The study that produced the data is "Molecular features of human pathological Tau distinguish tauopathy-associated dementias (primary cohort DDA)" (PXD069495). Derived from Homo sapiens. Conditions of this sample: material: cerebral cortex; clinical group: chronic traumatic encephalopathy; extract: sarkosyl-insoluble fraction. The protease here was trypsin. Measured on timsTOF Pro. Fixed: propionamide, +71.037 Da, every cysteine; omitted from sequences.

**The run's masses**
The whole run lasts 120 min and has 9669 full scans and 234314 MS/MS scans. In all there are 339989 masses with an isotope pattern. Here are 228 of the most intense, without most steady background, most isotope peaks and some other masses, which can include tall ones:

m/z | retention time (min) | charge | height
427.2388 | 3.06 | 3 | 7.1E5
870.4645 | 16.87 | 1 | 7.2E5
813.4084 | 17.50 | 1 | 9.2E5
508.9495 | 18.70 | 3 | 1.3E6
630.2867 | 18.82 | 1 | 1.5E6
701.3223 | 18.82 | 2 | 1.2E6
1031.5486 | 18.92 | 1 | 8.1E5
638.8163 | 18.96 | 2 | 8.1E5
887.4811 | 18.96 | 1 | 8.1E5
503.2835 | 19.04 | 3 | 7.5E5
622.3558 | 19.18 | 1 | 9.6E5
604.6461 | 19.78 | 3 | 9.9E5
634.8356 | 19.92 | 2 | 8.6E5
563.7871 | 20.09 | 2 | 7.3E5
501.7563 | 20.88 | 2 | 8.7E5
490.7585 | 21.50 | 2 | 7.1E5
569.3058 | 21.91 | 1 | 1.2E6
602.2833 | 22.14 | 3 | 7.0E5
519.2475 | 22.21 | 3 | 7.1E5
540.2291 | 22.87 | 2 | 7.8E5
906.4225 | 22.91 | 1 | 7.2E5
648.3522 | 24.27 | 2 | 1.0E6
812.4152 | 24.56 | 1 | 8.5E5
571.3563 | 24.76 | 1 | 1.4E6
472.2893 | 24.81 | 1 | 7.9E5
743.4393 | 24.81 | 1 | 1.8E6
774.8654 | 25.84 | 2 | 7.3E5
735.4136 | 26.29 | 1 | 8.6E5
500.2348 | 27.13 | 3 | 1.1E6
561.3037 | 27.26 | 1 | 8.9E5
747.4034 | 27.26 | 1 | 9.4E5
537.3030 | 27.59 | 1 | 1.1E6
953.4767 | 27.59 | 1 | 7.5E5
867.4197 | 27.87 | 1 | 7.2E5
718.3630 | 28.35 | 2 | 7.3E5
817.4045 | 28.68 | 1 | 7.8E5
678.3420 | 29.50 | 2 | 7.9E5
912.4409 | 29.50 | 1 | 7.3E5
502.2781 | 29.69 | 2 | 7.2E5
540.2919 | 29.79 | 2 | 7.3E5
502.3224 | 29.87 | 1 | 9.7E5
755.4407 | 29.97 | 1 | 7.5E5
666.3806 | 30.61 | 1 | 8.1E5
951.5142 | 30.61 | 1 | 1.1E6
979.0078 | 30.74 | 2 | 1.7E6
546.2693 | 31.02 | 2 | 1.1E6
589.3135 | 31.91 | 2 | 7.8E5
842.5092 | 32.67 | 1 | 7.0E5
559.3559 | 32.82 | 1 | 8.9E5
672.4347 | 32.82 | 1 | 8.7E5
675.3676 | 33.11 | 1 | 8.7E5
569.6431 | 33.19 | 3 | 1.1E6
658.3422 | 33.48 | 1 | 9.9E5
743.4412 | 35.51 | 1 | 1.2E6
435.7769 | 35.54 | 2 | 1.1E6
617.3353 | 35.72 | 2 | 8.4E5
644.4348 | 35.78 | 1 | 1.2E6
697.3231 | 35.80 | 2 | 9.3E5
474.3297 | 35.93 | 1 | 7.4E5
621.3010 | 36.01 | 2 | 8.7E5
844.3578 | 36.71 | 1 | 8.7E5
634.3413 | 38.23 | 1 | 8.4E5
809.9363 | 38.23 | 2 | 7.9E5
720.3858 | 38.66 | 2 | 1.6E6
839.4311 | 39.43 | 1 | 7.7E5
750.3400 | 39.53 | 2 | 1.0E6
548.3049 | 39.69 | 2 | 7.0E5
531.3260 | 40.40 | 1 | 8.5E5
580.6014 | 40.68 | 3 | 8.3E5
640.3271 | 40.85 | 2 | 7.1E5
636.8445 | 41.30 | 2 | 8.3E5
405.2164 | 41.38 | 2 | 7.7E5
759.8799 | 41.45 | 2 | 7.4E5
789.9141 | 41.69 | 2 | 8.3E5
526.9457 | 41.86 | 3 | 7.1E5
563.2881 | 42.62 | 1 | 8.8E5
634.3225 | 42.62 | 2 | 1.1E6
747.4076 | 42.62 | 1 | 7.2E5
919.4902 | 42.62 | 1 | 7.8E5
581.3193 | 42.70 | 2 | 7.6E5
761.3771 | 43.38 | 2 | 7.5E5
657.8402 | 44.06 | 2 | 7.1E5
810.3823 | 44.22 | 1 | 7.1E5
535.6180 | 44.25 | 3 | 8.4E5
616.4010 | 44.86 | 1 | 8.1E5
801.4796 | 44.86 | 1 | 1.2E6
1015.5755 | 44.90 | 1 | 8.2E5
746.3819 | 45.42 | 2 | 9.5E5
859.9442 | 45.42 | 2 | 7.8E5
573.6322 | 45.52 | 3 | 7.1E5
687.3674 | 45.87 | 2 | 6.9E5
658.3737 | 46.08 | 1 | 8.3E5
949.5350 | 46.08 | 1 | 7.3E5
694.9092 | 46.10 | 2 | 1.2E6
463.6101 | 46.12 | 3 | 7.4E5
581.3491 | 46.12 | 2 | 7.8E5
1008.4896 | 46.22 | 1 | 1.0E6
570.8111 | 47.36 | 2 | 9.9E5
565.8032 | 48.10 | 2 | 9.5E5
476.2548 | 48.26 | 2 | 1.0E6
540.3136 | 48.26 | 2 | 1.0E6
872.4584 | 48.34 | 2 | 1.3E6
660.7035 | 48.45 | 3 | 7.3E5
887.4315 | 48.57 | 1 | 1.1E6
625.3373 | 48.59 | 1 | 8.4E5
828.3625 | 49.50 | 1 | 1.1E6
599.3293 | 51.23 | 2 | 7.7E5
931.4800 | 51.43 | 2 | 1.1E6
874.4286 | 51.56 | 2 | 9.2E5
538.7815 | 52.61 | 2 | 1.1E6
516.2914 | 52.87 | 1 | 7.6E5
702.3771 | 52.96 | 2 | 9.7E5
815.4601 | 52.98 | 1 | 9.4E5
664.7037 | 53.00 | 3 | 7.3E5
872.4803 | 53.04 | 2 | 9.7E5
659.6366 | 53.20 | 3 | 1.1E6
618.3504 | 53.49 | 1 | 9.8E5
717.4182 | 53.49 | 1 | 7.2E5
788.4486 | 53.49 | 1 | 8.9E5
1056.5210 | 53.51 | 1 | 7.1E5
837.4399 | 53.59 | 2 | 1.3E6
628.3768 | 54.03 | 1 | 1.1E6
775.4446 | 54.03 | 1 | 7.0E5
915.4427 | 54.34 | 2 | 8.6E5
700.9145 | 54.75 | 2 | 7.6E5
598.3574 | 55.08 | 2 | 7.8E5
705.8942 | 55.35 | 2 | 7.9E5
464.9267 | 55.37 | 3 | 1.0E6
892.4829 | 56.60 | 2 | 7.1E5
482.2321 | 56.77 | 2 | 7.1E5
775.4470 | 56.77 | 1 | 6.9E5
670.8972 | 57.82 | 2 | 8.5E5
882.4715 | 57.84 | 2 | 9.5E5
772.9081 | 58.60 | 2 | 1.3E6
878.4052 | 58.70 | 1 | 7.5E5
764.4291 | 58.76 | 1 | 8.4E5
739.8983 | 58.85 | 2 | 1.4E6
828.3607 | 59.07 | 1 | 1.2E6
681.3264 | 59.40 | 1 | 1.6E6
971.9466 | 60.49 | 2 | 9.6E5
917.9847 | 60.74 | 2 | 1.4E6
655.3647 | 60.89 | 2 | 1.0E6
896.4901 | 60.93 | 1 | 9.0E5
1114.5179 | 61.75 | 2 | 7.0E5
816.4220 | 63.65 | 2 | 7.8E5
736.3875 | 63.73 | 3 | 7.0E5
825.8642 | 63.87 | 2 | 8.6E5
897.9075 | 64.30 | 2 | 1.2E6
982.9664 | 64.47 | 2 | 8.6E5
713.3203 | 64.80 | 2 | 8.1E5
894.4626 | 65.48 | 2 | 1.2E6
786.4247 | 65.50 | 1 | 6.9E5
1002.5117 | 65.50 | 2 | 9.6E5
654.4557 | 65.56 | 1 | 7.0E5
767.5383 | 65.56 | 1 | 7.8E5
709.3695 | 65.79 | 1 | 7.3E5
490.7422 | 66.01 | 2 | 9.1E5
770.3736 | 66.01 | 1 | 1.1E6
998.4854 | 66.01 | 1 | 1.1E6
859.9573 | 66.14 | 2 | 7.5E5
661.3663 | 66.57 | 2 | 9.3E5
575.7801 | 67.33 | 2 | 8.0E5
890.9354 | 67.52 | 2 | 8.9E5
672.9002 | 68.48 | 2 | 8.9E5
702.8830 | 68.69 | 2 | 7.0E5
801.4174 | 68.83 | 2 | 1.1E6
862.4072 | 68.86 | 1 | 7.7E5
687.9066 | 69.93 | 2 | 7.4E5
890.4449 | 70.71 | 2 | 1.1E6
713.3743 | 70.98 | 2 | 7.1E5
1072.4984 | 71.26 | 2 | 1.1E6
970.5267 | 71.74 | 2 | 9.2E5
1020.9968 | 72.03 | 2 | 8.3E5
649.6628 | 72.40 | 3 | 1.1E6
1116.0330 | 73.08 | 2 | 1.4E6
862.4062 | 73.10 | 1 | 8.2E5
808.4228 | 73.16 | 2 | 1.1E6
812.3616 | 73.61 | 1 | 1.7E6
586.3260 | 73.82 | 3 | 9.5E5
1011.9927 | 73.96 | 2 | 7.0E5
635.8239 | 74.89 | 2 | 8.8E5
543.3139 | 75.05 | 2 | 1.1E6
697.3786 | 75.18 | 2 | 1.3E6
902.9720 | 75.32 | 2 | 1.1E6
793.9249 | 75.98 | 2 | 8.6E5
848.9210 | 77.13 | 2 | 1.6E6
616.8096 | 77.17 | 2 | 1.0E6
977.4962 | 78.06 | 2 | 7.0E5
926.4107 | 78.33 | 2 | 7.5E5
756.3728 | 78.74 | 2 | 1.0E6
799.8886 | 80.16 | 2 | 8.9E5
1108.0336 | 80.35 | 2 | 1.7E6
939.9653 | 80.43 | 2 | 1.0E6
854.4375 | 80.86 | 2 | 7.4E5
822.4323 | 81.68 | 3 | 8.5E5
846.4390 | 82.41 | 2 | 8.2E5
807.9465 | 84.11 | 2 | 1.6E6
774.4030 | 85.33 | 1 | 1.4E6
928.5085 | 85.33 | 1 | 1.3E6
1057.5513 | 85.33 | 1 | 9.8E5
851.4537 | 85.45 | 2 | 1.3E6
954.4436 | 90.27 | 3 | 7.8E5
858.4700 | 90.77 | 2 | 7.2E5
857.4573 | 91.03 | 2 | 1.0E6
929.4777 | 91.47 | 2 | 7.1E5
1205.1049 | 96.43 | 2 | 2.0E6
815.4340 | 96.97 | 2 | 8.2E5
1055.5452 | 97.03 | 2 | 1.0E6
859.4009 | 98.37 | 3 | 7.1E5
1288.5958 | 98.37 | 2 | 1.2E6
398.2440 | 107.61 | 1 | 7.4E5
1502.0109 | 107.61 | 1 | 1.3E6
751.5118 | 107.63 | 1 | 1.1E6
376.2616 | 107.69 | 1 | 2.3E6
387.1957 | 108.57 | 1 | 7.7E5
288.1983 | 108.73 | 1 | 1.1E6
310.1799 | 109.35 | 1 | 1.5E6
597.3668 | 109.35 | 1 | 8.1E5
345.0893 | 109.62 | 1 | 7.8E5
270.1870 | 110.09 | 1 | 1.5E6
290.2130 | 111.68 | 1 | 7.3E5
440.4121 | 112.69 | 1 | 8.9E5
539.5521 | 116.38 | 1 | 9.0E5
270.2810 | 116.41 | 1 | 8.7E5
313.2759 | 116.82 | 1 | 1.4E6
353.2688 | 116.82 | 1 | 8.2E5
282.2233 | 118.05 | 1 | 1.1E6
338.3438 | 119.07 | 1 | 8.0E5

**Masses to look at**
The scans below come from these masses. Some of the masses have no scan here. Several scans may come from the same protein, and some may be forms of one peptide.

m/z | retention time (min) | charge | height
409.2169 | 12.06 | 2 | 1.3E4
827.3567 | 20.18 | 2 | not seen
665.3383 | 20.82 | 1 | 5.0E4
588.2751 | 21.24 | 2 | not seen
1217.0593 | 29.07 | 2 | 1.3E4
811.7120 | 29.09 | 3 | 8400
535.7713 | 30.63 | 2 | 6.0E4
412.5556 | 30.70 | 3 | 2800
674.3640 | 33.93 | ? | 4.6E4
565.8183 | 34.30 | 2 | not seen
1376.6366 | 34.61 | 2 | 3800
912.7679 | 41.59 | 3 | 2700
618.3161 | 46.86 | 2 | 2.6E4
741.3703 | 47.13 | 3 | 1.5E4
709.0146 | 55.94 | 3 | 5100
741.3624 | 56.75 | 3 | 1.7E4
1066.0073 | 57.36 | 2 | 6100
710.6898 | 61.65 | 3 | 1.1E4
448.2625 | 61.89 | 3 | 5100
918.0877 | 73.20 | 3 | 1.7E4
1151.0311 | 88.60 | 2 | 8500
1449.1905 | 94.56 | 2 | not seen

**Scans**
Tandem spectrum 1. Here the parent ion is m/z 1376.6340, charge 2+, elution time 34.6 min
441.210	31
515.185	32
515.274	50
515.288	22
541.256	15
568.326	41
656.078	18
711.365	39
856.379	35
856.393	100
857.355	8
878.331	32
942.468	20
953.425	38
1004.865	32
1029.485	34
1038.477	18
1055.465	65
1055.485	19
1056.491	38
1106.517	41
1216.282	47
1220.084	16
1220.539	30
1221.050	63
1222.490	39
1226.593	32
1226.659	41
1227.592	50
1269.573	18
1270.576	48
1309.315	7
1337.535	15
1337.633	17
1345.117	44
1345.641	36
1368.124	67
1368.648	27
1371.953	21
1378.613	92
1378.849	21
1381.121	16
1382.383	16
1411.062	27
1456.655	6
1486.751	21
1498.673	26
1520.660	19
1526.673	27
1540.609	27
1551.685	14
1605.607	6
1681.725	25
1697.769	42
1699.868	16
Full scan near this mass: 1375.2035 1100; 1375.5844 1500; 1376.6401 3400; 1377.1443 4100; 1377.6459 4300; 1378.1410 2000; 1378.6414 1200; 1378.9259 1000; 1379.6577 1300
Assignments: 515.29 (y5), 1226.59 (y13), 1697.77 (y18), 1106.52 (y23^2+), 541.26 (b6), 856.39 (b9), 1055.49 (b11), 1526.67 (b16), 1498.67 (a16), 1368.12 (precursor-17^2+)
Proposed peptides:
* AAATPEPAM[+15.9949]AQPDSTAPEGATGQAPPSSK (prob. 0.35)

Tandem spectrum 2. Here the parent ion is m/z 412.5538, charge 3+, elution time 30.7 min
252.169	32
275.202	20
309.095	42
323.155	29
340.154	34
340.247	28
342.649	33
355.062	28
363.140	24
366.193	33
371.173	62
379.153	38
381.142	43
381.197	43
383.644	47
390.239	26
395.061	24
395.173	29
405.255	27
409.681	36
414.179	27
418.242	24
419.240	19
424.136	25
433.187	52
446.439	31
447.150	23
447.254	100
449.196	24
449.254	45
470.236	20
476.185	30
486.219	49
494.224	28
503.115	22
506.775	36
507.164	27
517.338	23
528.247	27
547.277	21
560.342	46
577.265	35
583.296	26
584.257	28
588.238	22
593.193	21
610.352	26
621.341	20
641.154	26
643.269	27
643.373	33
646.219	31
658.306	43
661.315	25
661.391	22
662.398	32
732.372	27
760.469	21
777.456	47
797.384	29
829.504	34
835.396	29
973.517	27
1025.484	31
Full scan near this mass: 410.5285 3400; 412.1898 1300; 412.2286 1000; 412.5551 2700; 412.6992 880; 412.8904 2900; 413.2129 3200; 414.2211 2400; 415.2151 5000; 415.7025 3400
Assignments: 275.20 (y2), 390.24 (y3), 447.25 (y4), 560.34 (y5), 661.39 (y6), 760.47 (y7), 643.37 (y6-18), 973.52 (y9-18), 658.31 (b6-18)
Proposed peptides:
* PFGCVTLGDKK (prob. 0.99)

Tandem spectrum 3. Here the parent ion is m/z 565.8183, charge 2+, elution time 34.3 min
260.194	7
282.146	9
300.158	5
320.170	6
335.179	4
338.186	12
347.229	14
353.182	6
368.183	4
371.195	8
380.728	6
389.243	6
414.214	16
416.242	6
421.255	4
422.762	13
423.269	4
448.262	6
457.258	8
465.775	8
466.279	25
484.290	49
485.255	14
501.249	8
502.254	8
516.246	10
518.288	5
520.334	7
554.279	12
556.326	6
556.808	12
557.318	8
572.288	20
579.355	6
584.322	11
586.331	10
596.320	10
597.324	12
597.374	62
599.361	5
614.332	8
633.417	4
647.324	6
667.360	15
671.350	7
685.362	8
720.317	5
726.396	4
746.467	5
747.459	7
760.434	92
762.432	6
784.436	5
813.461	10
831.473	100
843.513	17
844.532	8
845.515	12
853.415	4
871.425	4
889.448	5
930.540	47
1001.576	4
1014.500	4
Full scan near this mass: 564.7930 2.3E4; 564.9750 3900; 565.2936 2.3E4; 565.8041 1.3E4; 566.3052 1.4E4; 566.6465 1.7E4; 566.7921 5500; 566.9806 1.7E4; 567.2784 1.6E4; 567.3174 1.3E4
Assignments: 260.19 (y2), 347.23 (y3), 484.29 (y4), 597.37 (y5), 760.43 (y6), 380.73 (y6^2+), 831.47 (y7), 416.24 (y7^2+), 930.54 (y8), 465.78 (y8^2+), 1001.58 (y9), 300.16 (b3), 371.20 (b4), 871.43 (b8), 466.28 (y4-18), 579.36 (y5-18), 813.46 (y7-18), 457.26 (y8-17^2+), 282.15 (b3-18), 353.18 (b4-18), 516.25 (b5-18), 853.42 (b8-18), 556.81 (precursor-18^2+), 414.21 (int. YLH), 501.25 (int. YLHS)
Proposed peptides:
* EAVAYLHSLK (prob. 0.99)

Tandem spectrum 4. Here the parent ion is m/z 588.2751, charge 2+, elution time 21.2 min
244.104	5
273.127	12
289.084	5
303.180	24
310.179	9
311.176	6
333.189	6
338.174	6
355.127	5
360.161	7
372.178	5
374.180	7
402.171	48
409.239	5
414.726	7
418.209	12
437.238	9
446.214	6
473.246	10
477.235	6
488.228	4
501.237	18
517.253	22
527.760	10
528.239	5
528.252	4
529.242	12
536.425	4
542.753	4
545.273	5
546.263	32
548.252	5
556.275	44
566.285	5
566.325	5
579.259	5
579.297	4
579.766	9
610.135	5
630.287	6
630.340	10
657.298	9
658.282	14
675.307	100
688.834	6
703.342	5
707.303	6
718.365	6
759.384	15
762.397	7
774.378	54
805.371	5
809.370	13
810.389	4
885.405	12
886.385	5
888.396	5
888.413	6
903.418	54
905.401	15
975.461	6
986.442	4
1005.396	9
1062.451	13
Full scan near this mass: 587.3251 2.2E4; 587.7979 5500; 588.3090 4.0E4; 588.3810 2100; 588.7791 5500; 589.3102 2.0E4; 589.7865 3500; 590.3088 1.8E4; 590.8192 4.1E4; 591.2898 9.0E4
Assignments: 303.18 (y2), 418.21 (y3), 546.26 (y4), 675.31 (y5), 774.38 (y6), 903.42 (y7), 273.13 (b2), 402.17 (b3), 501.24 (b4), 630.29 (b5), 528.25 (y4-18), 529.24 (y4-17), 657.30 (y5-18), 658.28 (y5-17), 885.41 (y7-18), 886.39 (y7-17), 374.18 (a3), 473.25 (a4), 579.26 (precursor-18^2+), 579.77 (precursor-17^2+), 360.16 (int. MEV)
Proposed peptides:
* [+27.9949]-LMEVEQDQR (prob. 0.85)

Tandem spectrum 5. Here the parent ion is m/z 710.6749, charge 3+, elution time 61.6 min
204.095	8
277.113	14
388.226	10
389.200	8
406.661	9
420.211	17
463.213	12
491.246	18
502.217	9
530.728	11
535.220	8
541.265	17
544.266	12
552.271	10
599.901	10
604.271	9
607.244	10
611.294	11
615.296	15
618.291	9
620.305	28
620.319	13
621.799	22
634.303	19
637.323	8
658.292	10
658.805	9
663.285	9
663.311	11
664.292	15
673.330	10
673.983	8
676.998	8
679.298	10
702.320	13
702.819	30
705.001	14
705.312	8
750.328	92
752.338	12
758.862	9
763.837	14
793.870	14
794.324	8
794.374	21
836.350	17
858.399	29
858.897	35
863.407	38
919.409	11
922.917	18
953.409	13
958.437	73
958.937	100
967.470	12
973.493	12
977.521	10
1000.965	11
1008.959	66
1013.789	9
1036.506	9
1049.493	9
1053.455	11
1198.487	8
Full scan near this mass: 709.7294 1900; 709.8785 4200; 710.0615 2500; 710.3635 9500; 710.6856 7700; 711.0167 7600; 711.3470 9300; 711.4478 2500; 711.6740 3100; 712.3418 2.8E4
Assignments: 420.21 (y4), 491.25 (y5), 663.29 (y7), 750.33 (y8), 863.41 (y9), 1049.49 (y10), 658.29 (y12^2+), 793.87 (y15^2+), 858.40 (y16^2+), 922.92 (y17^2+), 958.44 (y18^2+), 1008.96 (y19^2+), 544.27 (b5), 615.30 (b6), 541.27 (b10^2+), 634.30 (b11^2+), 705.00 (precursor-17^3+), 794.37 (y15^2+ M+1), 858.90 (y16^2+ M+1), 958.94 (y18^2+ M+1)
Proposed peptides:
* ITAEEAISHEWISGN[+0.9840]AASDK (prob. 0.95)

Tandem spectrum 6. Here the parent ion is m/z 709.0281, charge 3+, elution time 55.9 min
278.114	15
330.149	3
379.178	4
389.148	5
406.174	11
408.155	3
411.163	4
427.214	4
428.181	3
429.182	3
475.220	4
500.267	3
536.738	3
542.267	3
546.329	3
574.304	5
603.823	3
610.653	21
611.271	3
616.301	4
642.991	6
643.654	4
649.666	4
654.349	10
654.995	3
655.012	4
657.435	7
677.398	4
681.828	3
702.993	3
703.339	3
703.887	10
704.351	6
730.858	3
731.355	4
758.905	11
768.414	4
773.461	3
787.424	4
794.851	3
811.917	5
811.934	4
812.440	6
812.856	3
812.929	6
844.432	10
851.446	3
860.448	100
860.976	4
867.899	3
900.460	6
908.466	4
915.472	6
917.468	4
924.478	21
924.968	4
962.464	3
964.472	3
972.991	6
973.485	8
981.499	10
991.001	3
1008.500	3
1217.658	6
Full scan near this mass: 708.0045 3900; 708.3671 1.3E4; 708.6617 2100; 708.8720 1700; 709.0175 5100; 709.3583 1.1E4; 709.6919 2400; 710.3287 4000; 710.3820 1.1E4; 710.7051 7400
Assignments: 657.44 (y6), 603.82 (y10^2+), 654.35 (y11^2+), 703.89 (y12^2+), 768.41 (y13^2+), 811.92 (y14^2+), 860.45 (y15^2+), 924.48 (y16^2+), 981.50 (y17^2+), 278.11 (b2), 406.17 (b3), 851.45 (y15-18^2+), 915.47 (y16-18^2+), 972.99 (y17-17^2+), 389.15 (b3-17), 703.34 (precursor-17^3+), 973.49 (y17-17^2+ M+1)
Proposed peptides:
* YNQPSEVTDRYDLGQVIK (prob. 0.99)

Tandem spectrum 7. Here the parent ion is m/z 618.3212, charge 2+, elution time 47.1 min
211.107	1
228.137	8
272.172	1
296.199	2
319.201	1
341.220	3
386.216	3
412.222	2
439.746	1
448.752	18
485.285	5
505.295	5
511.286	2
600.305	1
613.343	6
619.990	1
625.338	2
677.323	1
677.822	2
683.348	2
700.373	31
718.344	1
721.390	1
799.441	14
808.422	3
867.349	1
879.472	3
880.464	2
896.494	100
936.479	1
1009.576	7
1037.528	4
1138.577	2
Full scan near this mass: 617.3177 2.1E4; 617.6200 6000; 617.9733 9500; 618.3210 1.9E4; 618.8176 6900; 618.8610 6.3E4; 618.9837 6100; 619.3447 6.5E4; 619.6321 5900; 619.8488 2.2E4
Assignments: 721.39 (y7), 808.42 (y8), 936.48 (y9), 1037.53 (y10), 1138.58 (y11)
Proposed peptides:
* PTTQSSAMLATK (prob. 0.90)

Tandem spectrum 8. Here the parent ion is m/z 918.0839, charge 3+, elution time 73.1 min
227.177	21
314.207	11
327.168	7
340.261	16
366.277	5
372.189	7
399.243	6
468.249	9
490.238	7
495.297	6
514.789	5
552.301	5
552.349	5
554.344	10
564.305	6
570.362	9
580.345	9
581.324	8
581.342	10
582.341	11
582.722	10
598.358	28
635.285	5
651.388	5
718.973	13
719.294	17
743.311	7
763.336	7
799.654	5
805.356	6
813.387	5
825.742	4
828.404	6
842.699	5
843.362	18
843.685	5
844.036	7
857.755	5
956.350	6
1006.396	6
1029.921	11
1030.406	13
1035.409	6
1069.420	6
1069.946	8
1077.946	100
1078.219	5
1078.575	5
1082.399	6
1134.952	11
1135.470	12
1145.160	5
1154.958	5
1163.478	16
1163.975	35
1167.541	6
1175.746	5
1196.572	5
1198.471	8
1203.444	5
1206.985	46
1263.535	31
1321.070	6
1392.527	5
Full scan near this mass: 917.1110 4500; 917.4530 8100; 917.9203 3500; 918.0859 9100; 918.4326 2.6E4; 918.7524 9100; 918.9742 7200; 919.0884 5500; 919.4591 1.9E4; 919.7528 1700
Assignments: 805.36 (y6), 1035.41 (y8), 582.72 (y9^2+), 1392.53 (y11), 1077.95 (y17^2+), 1134.95 (y18^2+), 1163.48 (y19^2+), 1206.99 (y20^2+), 1263.54 (y21^2+), 842.70 (y21^3+), 227.18 (b2), 340.26 (b3), 598.36 (b6), 1069.42 (y17-17^2+), 1154.96 (y19-17^2+), 1198.47 (y20-17^2+), 580.35 (b6-18), 581.32 (b6-17), 570.36 (a6), 314.21 (int. LLS), 372.19 (int. LSGN), 763.34 (int. PPFYEE), 1163.98 (y19^2+ M+1)
Proposed peptides:
* ILLSGNPPFYEEVEEDDYENHDK (prob. 0.90)

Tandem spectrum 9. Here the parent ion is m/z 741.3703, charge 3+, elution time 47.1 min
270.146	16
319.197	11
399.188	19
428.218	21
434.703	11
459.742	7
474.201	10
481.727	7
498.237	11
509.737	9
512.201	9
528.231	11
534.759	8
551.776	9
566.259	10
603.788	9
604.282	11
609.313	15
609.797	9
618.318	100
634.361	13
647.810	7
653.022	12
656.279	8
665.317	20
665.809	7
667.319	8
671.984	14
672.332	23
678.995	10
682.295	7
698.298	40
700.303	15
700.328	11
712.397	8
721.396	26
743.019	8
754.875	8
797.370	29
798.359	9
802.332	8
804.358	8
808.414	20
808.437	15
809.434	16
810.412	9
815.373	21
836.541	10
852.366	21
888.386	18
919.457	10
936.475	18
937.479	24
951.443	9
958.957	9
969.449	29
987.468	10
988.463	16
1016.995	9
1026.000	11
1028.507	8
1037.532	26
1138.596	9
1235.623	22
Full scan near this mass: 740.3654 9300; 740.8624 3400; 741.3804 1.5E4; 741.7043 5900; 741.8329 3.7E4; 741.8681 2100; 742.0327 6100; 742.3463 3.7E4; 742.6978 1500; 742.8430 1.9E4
Relative to scan 7, this peptide measures about 986.46 Da heavier. Shared peaks include that scan's y7, y8, y9, y10 and y11.
Assignments: 319.20 (y3), 634.36 (y6), 721.40 (y7), 808.41 (y8), 936.48 (y9), 1037.53 (y10), 1138.60 (y11), 1235.62 (y12), 618.32 (y12^2+), 270.15 (b3), 700.30 (b7), 888.39 (b9), 987.47 (b10), 919.46 (y9-17), 459.74 (y9-18^2+), 609.31 (y12-18^2+), 609.80 (y12-17^2+), 1017.00 (y20-17^2+), 682.30 (b7-18), 969.45 (b10-18), 399.19 (int. PATE), 528.23 (int. PATEE)
Proposed peptides:
* ATPATEESTVPTTQSSAMLATK (prob. 0.99)

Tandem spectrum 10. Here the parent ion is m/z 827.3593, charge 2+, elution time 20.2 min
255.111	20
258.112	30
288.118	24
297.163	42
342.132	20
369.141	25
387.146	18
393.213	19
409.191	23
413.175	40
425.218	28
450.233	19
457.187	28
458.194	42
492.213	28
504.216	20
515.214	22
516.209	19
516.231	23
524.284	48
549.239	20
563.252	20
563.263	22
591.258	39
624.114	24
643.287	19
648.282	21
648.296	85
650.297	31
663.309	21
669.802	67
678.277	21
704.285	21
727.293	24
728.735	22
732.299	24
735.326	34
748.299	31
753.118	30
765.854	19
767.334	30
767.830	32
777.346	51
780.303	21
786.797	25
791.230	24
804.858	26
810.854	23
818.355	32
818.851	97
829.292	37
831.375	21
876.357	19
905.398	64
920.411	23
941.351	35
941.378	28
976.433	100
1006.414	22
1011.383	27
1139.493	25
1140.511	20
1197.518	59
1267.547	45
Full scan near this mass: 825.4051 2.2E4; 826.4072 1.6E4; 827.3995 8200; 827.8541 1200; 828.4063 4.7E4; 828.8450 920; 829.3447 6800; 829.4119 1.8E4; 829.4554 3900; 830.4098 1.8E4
Assignments: 648.30 (y5), 777.35 (y6), 905.40 (y7), 976.43 (y8), 1139.49 (y9), 1267.55 (y11), 669.80 (y12^2+), 387.15 (b4), 458.19 (b5), 515.21 (b6), 678.28 (b7), 1006.41 (b10), 369.14 (b4-18), 288.12 (a3), 818.36 (precursor-18^2+), 818.85 (precursor-17^2+), 492.21 (int. YAQE)
Proposed peptides:
* GEEAAGYAQESQREE (prob. 0.99)

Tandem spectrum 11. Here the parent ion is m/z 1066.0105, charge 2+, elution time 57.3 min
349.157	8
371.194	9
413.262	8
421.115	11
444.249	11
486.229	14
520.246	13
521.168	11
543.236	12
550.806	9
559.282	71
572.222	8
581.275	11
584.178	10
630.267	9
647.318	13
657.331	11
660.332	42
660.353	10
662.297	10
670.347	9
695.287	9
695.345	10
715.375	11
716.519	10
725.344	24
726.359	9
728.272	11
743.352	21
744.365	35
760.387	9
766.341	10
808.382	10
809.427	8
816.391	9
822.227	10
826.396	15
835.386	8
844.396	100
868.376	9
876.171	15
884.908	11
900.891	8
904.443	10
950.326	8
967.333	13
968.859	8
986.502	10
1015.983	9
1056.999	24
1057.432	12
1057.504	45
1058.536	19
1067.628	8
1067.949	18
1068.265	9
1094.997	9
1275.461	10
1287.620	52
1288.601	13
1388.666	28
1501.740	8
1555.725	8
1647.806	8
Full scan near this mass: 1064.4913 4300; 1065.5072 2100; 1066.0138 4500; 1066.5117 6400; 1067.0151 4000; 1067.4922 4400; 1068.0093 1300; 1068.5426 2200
Assignments: 559.28 (y5), 660.33 (y6), 1287.62 (y13), 1388.67 (y14), 1501.74 (y15), 371.19 (b4), 543.24 (b6), 630.27 (b7), 743.35 (b8), 844.40 (b9), 725.34 (b8-18), 826.40 (b9-18), 1057.00 (precursor-18^2+), 1057.50 (precursor-17^2+)
Proposed peptides:
* TPATDGSITPATDGSVTPATDR (prob. 0.90)

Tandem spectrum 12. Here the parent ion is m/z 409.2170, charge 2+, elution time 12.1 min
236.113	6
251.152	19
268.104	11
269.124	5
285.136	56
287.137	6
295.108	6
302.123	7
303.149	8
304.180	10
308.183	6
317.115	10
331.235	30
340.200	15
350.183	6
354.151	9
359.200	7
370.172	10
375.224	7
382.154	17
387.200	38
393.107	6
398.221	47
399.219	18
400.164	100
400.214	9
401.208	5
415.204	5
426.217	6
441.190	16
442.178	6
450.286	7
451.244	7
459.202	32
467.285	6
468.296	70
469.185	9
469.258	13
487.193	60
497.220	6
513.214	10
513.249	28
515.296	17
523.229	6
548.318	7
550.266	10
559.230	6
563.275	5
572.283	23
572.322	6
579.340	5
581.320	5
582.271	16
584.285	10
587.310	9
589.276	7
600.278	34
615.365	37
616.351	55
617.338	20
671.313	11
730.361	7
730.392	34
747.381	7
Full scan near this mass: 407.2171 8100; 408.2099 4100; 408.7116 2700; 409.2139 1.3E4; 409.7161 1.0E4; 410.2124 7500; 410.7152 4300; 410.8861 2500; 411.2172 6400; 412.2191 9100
Assignments: 331.24 (y3), 468.30 (y4), 615.37 (y5), 308.18 (y5^2+), 730.39 (y6), 487.19 (b4), 600.28 (b5), 671.31 (b6), 450.29 (y4-18), 469.19 (b4-18), 582.27 (b5-18), 459.20 (a4), 572.28 (a5), 400.21 (precursor-18^2+), 398.22 (int. FHL), 400.16 (int. DFH), 469.26 (int. FHLA), 513.25 (int. DFHL)
Proposed peptides:
* SDFHLAK (prob. 0.99)

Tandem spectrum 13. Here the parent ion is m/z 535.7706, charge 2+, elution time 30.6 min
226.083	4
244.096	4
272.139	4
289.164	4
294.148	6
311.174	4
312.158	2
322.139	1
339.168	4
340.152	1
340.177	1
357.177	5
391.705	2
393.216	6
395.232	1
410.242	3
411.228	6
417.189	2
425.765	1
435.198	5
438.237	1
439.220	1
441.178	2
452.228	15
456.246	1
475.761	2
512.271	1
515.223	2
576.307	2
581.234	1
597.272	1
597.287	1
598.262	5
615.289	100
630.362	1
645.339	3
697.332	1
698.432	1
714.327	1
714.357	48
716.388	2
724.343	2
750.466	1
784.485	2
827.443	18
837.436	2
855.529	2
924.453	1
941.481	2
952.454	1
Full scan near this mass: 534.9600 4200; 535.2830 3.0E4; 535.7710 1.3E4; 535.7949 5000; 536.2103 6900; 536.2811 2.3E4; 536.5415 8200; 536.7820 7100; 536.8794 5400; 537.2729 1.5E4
Assignments: 289.16 (y2), 452.23 (y3), 615.29 (y4), 714.36 (y5), 827.44 (y6), 941.48 (y7), 244.10 (b2), 357.18 (b3), 456.25 (b4), 272.14 (y2-17), 435.20 (y3-17), 598.26 (y4-17), 697.33 (y5-17), 924.45 (y7-17), 226.08 (b2-18), 339.17 (b3-18), 340.15 (b3-17), 438.24 (b4-18), 439.22 (b4-17), 441.18 (int. YYN)
Proposed peptides:
* ENLVYYNR (prob. 0.99)

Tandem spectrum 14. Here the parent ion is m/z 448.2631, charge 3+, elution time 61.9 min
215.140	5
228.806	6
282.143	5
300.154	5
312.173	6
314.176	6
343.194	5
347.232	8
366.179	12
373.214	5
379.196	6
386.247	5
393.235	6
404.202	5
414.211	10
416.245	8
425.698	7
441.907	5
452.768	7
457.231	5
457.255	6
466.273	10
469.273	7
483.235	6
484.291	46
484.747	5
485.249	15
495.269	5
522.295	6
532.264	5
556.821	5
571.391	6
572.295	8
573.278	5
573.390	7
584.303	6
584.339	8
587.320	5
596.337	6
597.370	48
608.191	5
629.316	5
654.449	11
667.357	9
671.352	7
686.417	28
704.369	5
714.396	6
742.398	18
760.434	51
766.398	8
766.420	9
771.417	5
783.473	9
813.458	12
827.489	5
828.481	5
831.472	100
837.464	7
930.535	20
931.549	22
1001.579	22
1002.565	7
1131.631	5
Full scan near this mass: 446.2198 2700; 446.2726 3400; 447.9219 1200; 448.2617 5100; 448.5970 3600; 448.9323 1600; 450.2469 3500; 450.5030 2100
Against scan 3, this peptide measures about 212.15 Da heavier. Recurring here: scan 3's y3, y4, y5, y6, y7, y7^2+, y8 and y9.
Assignments: 347.23 (y3), 484.29 (y4), 597.37 (y5), 760.43 (y6), 831.47 (y7), 416.25 (y7^2+), 930.54 (y8), 1001.58 (y9), 466.27 (y4-18), 813.46 (y7-18), 457.26 (y8-17^2+), 282.14 (int. EAV-18), 300.15 (int. EAV), 414.21 (int. YLH), 485.25 (int. AYLH)
Proposed peptides:
* VLEAVAYLHSLK (prob. 0.99)

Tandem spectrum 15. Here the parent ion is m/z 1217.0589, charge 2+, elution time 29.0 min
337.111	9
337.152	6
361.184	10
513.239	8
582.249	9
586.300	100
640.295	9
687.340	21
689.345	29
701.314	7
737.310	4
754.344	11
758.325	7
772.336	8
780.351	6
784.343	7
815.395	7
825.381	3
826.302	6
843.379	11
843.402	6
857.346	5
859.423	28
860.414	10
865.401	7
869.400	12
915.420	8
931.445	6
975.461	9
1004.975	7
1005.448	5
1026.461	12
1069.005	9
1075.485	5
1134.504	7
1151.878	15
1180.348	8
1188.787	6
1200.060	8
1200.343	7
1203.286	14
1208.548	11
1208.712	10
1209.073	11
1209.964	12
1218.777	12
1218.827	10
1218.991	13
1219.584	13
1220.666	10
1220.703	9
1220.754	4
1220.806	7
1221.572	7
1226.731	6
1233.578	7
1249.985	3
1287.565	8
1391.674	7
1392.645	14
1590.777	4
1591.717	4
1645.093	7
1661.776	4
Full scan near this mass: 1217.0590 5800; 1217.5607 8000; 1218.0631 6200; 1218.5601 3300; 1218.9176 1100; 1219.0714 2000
Assignments: 361.18 (y3), 586.30 (y6), 687.34 (y7), 859.42 (y9), 1075.49 (y11), 1233.58 (y13), 1661.78 (y18), 513.24 (b5), 701.31 (b7), 772.34 (b8), 843.38 (b9), 1287.57 (b14), 582.25 (b6-18), 754.34 (b8-18), 825.38 (b9-18), 815.40 (a9), 1208.55 (precursor-17^2+)
Proposed peptides:
* APEQSSTAAAQSASATDTATPGAADR (prob. 0.90)

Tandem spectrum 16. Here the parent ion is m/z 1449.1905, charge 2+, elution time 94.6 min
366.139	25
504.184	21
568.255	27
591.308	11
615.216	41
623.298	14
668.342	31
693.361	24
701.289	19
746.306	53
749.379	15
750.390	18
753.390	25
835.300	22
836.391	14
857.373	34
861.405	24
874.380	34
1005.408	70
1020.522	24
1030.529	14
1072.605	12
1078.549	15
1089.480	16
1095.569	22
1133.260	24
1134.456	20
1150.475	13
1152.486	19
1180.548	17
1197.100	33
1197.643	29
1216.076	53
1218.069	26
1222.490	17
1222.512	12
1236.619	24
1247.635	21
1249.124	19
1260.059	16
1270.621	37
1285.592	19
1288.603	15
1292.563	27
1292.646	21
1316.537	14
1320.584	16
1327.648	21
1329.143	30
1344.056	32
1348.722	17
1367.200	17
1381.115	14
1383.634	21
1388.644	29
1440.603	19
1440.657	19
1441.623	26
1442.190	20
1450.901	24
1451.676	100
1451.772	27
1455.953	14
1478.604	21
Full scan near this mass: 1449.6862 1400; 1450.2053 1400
Assignments: 591.31 (y5), 749.38 (y7), 1020.52 (y10), 1348.72 (y13), 1270.62 (y23^2+), 1327.65 (y24^2+), 746.31 (b6), 874.38 (b7), 1150.48 (b9), 1292.56 (b11), 1383.63 (y25-17^2+), 615.22 (b5-18), 1440.66 (precursor-17^2+)
Proposed peptides:
* NENCTLQFEAAWALTNIASGTSQQTK (prob. 0.90)

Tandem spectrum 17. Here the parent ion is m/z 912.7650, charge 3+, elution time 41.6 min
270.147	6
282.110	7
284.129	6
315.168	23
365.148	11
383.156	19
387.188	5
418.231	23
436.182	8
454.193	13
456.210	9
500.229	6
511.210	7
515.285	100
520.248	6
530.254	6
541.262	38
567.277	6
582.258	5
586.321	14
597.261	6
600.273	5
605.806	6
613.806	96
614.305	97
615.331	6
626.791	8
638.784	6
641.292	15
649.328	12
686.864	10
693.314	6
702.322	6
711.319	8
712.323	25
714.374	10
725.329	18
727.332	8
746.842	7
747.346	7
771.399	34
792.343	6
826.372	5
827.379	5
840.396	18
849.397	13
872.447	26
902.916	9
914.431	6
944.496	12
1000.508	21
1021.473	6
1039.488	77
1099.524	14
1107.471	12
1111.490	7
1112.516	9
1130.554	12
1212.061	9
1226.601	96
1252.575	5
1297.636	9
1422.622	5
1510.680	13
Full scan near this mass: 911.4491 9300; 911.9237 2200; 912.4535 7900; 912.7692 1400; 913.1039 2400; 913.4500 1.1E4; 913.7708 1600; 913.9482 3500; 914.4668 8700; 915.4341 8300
Assignments: 418.23 (y4), 515.29 (y5), 586.32 (y6), 714.37 (y7), 771.40 (y8), 872.45 (y9), 1000.51 (y11), 1226.60 (y13), 613.81 (y13^2+), 1297.64 (y14), 649.33 (y14^2+), 849.40 (y18^2+), 315.17 (b4), 541.26 (b6), 840.40 (b9), 1039.49 (b11), 1510.68 (b16), 1112.52 (y12-17), 1021.47 (b11-18), 1422.62 (b15-17), 270.15 (int. ATP), 456.21 (int. PEGAT), 614.31 (y13^2+ M+1)
Proposed peptides:
* AAATPEPAMAQPDSTAPEGATGQAPPSSK (prob. 0.90)

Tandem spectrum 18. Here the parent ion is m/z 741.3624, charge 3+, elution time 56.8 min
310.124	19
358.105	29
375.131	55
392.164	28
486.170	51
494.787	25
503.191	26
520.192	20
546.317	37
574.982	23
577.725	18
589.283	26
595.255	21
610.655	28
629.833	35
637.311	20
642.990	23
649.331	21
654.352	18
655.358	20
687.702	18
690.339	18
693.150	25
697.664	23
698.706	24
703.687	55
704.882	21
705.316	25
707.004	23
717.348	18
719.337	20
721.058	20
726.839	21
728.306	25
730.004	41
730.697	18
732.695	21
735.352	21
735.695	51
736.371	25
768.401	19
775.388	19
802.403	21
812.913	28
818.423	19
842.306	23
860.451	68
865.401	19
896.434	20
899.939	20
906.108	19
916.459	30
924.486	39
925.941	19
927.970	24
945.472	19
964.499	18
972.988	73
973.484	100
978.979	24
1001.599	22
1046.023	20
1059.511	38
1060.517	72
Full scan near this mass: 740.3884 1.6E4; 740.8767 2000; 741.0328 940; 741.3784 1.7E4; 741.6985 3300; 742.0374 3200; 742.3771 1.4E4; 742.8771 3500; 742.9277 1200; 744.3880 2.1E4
Assignments: 546.32 (y9^2+), 654.35 (y11^2+), 768.40 (y13^2+), 860.45 (y15^2+), 924.49 (y16^2+), 972.99 (y17^2+), 375.13 (b3), 503.19 (b4), 358.11 (b3-17), 735.35 (precursor-18^3+), 735.70 (precursor-17^3+), 973.48 (y17^2+ M+1)
Proposed peptides:
* NYN[-17.0265]QPSEVTDRYDLGQVIK (prob. 0.35)

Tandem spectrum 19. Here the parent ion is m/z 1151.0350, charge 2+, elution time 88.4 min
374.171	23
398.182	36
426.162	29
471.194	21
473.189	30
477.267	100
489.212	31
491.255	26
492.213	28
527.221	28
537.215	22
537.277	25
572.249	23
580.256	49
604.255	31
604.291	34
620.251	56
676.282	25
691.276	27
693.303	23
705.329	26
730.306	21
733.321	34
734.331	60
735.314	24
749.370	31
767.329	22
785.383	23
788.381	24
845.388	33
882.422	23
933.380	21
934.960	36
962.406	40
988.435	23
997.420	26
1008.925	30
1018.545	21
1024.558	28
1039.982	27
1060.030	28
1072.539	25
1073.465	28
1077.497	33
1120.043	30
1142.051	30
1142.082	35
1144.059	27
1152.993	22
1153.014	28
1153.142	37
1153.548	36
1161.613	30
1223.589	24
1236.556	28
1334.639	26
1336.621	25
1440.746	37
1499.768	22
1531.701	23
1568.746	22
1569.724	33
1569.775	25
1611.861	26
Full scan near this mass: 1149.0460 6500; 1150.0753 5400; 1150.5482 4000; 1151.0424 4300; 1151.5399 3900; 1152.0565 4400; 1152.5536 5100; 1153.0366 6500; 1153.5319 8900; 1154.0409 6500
Assignments: 477.27 (y4), 1334.64 (y12), 1568.75 (y14), 620.25 (b5), 733.32 (b6), 1077.50 (y19-18^2+), 471.19 (b4-18), 705.33 (a6), 1142.05 (precursor-18^2+)
Proposed peptides:
* EMVEMLFSDDSDLQLATTQK (prob. 0.60)

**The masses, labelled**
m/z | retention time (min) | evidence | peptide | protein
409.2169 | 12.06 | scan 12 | SDFHLAK | CAMKV
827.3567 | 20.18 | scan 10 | GEEAAGYAQESQREE | CAMKV
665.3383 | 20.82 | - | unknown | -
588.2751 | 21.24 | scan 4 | [+27.9949]-LMEVEQDQR | CAMKV
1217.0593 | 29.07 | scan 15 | APEQSSTAAAQSASATDTATPGAADR | a variant or close relative of CAMKV
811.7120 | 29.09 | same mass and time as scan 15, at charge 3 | APEQSSTAAAQSASATDTATPGAADR | a variant or close relative of CAMKV
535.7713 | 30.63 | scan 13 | ENLVYYNR | CAMKV
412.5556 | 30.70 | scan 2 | PFGCVTLGDKK | CAMKV
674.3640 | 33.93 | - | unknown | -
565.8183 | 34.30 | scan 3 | EAVAYLHSLK | CAMKV
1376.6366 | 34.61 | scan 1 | AAATPEPAM[+15.9949]AQPDSTAPEGATGQAPPSSK (only a guess) | CAMKV, if the peptide is right
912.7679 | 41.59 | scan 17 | AAATPEPAMAQPDSTAPEGATGQAPPSSK | CAMKV
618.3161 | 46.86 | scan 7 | PTTQSSAMLATK | CAMKV
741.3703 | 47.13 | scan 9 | ATPATEESTVPTTQSSAMLATK | CAMKV
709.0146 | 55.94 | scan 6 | YNQPSEVTDRYDLGQVIK | CAMKV
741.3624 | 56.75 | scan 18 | NYN[-17.0265]QPSEVTDRYDLGQVIK (only a guess) | CAMKV, if the peptide is right
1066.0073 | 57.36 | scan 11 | TPATDGSITPATDGSVTPATDR | CAMKV
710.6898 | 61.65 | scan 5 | ITAEEAISHEWISGN[+0.9840]AASDK | CAMKV
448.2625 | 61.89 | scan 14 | VLEAVAYLHSLK | CAMKV
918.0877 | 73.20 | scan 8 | ILLSGNPPFYEEVEEDDYENHDK | CAMKV
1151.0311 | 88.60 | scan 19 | EMVEMLFSDDSDLQLATTQK (uncertain) | KPNA6, if the peptide is right
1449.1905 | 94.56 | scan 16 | NENCTLQFEAAWALTNIASGTSQQTK | KPNA6

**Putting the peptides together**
- Scans 2, 3, 4, 5, 6, 7, 8, 9, 10, 11, 12, 13, 14, 15 and 17: 15 peptides of CaM kinase-like vesicle-associated protein (CAMKV, Q8NCB2) or of its close relatives. Scans 1 and 18 may belong here too.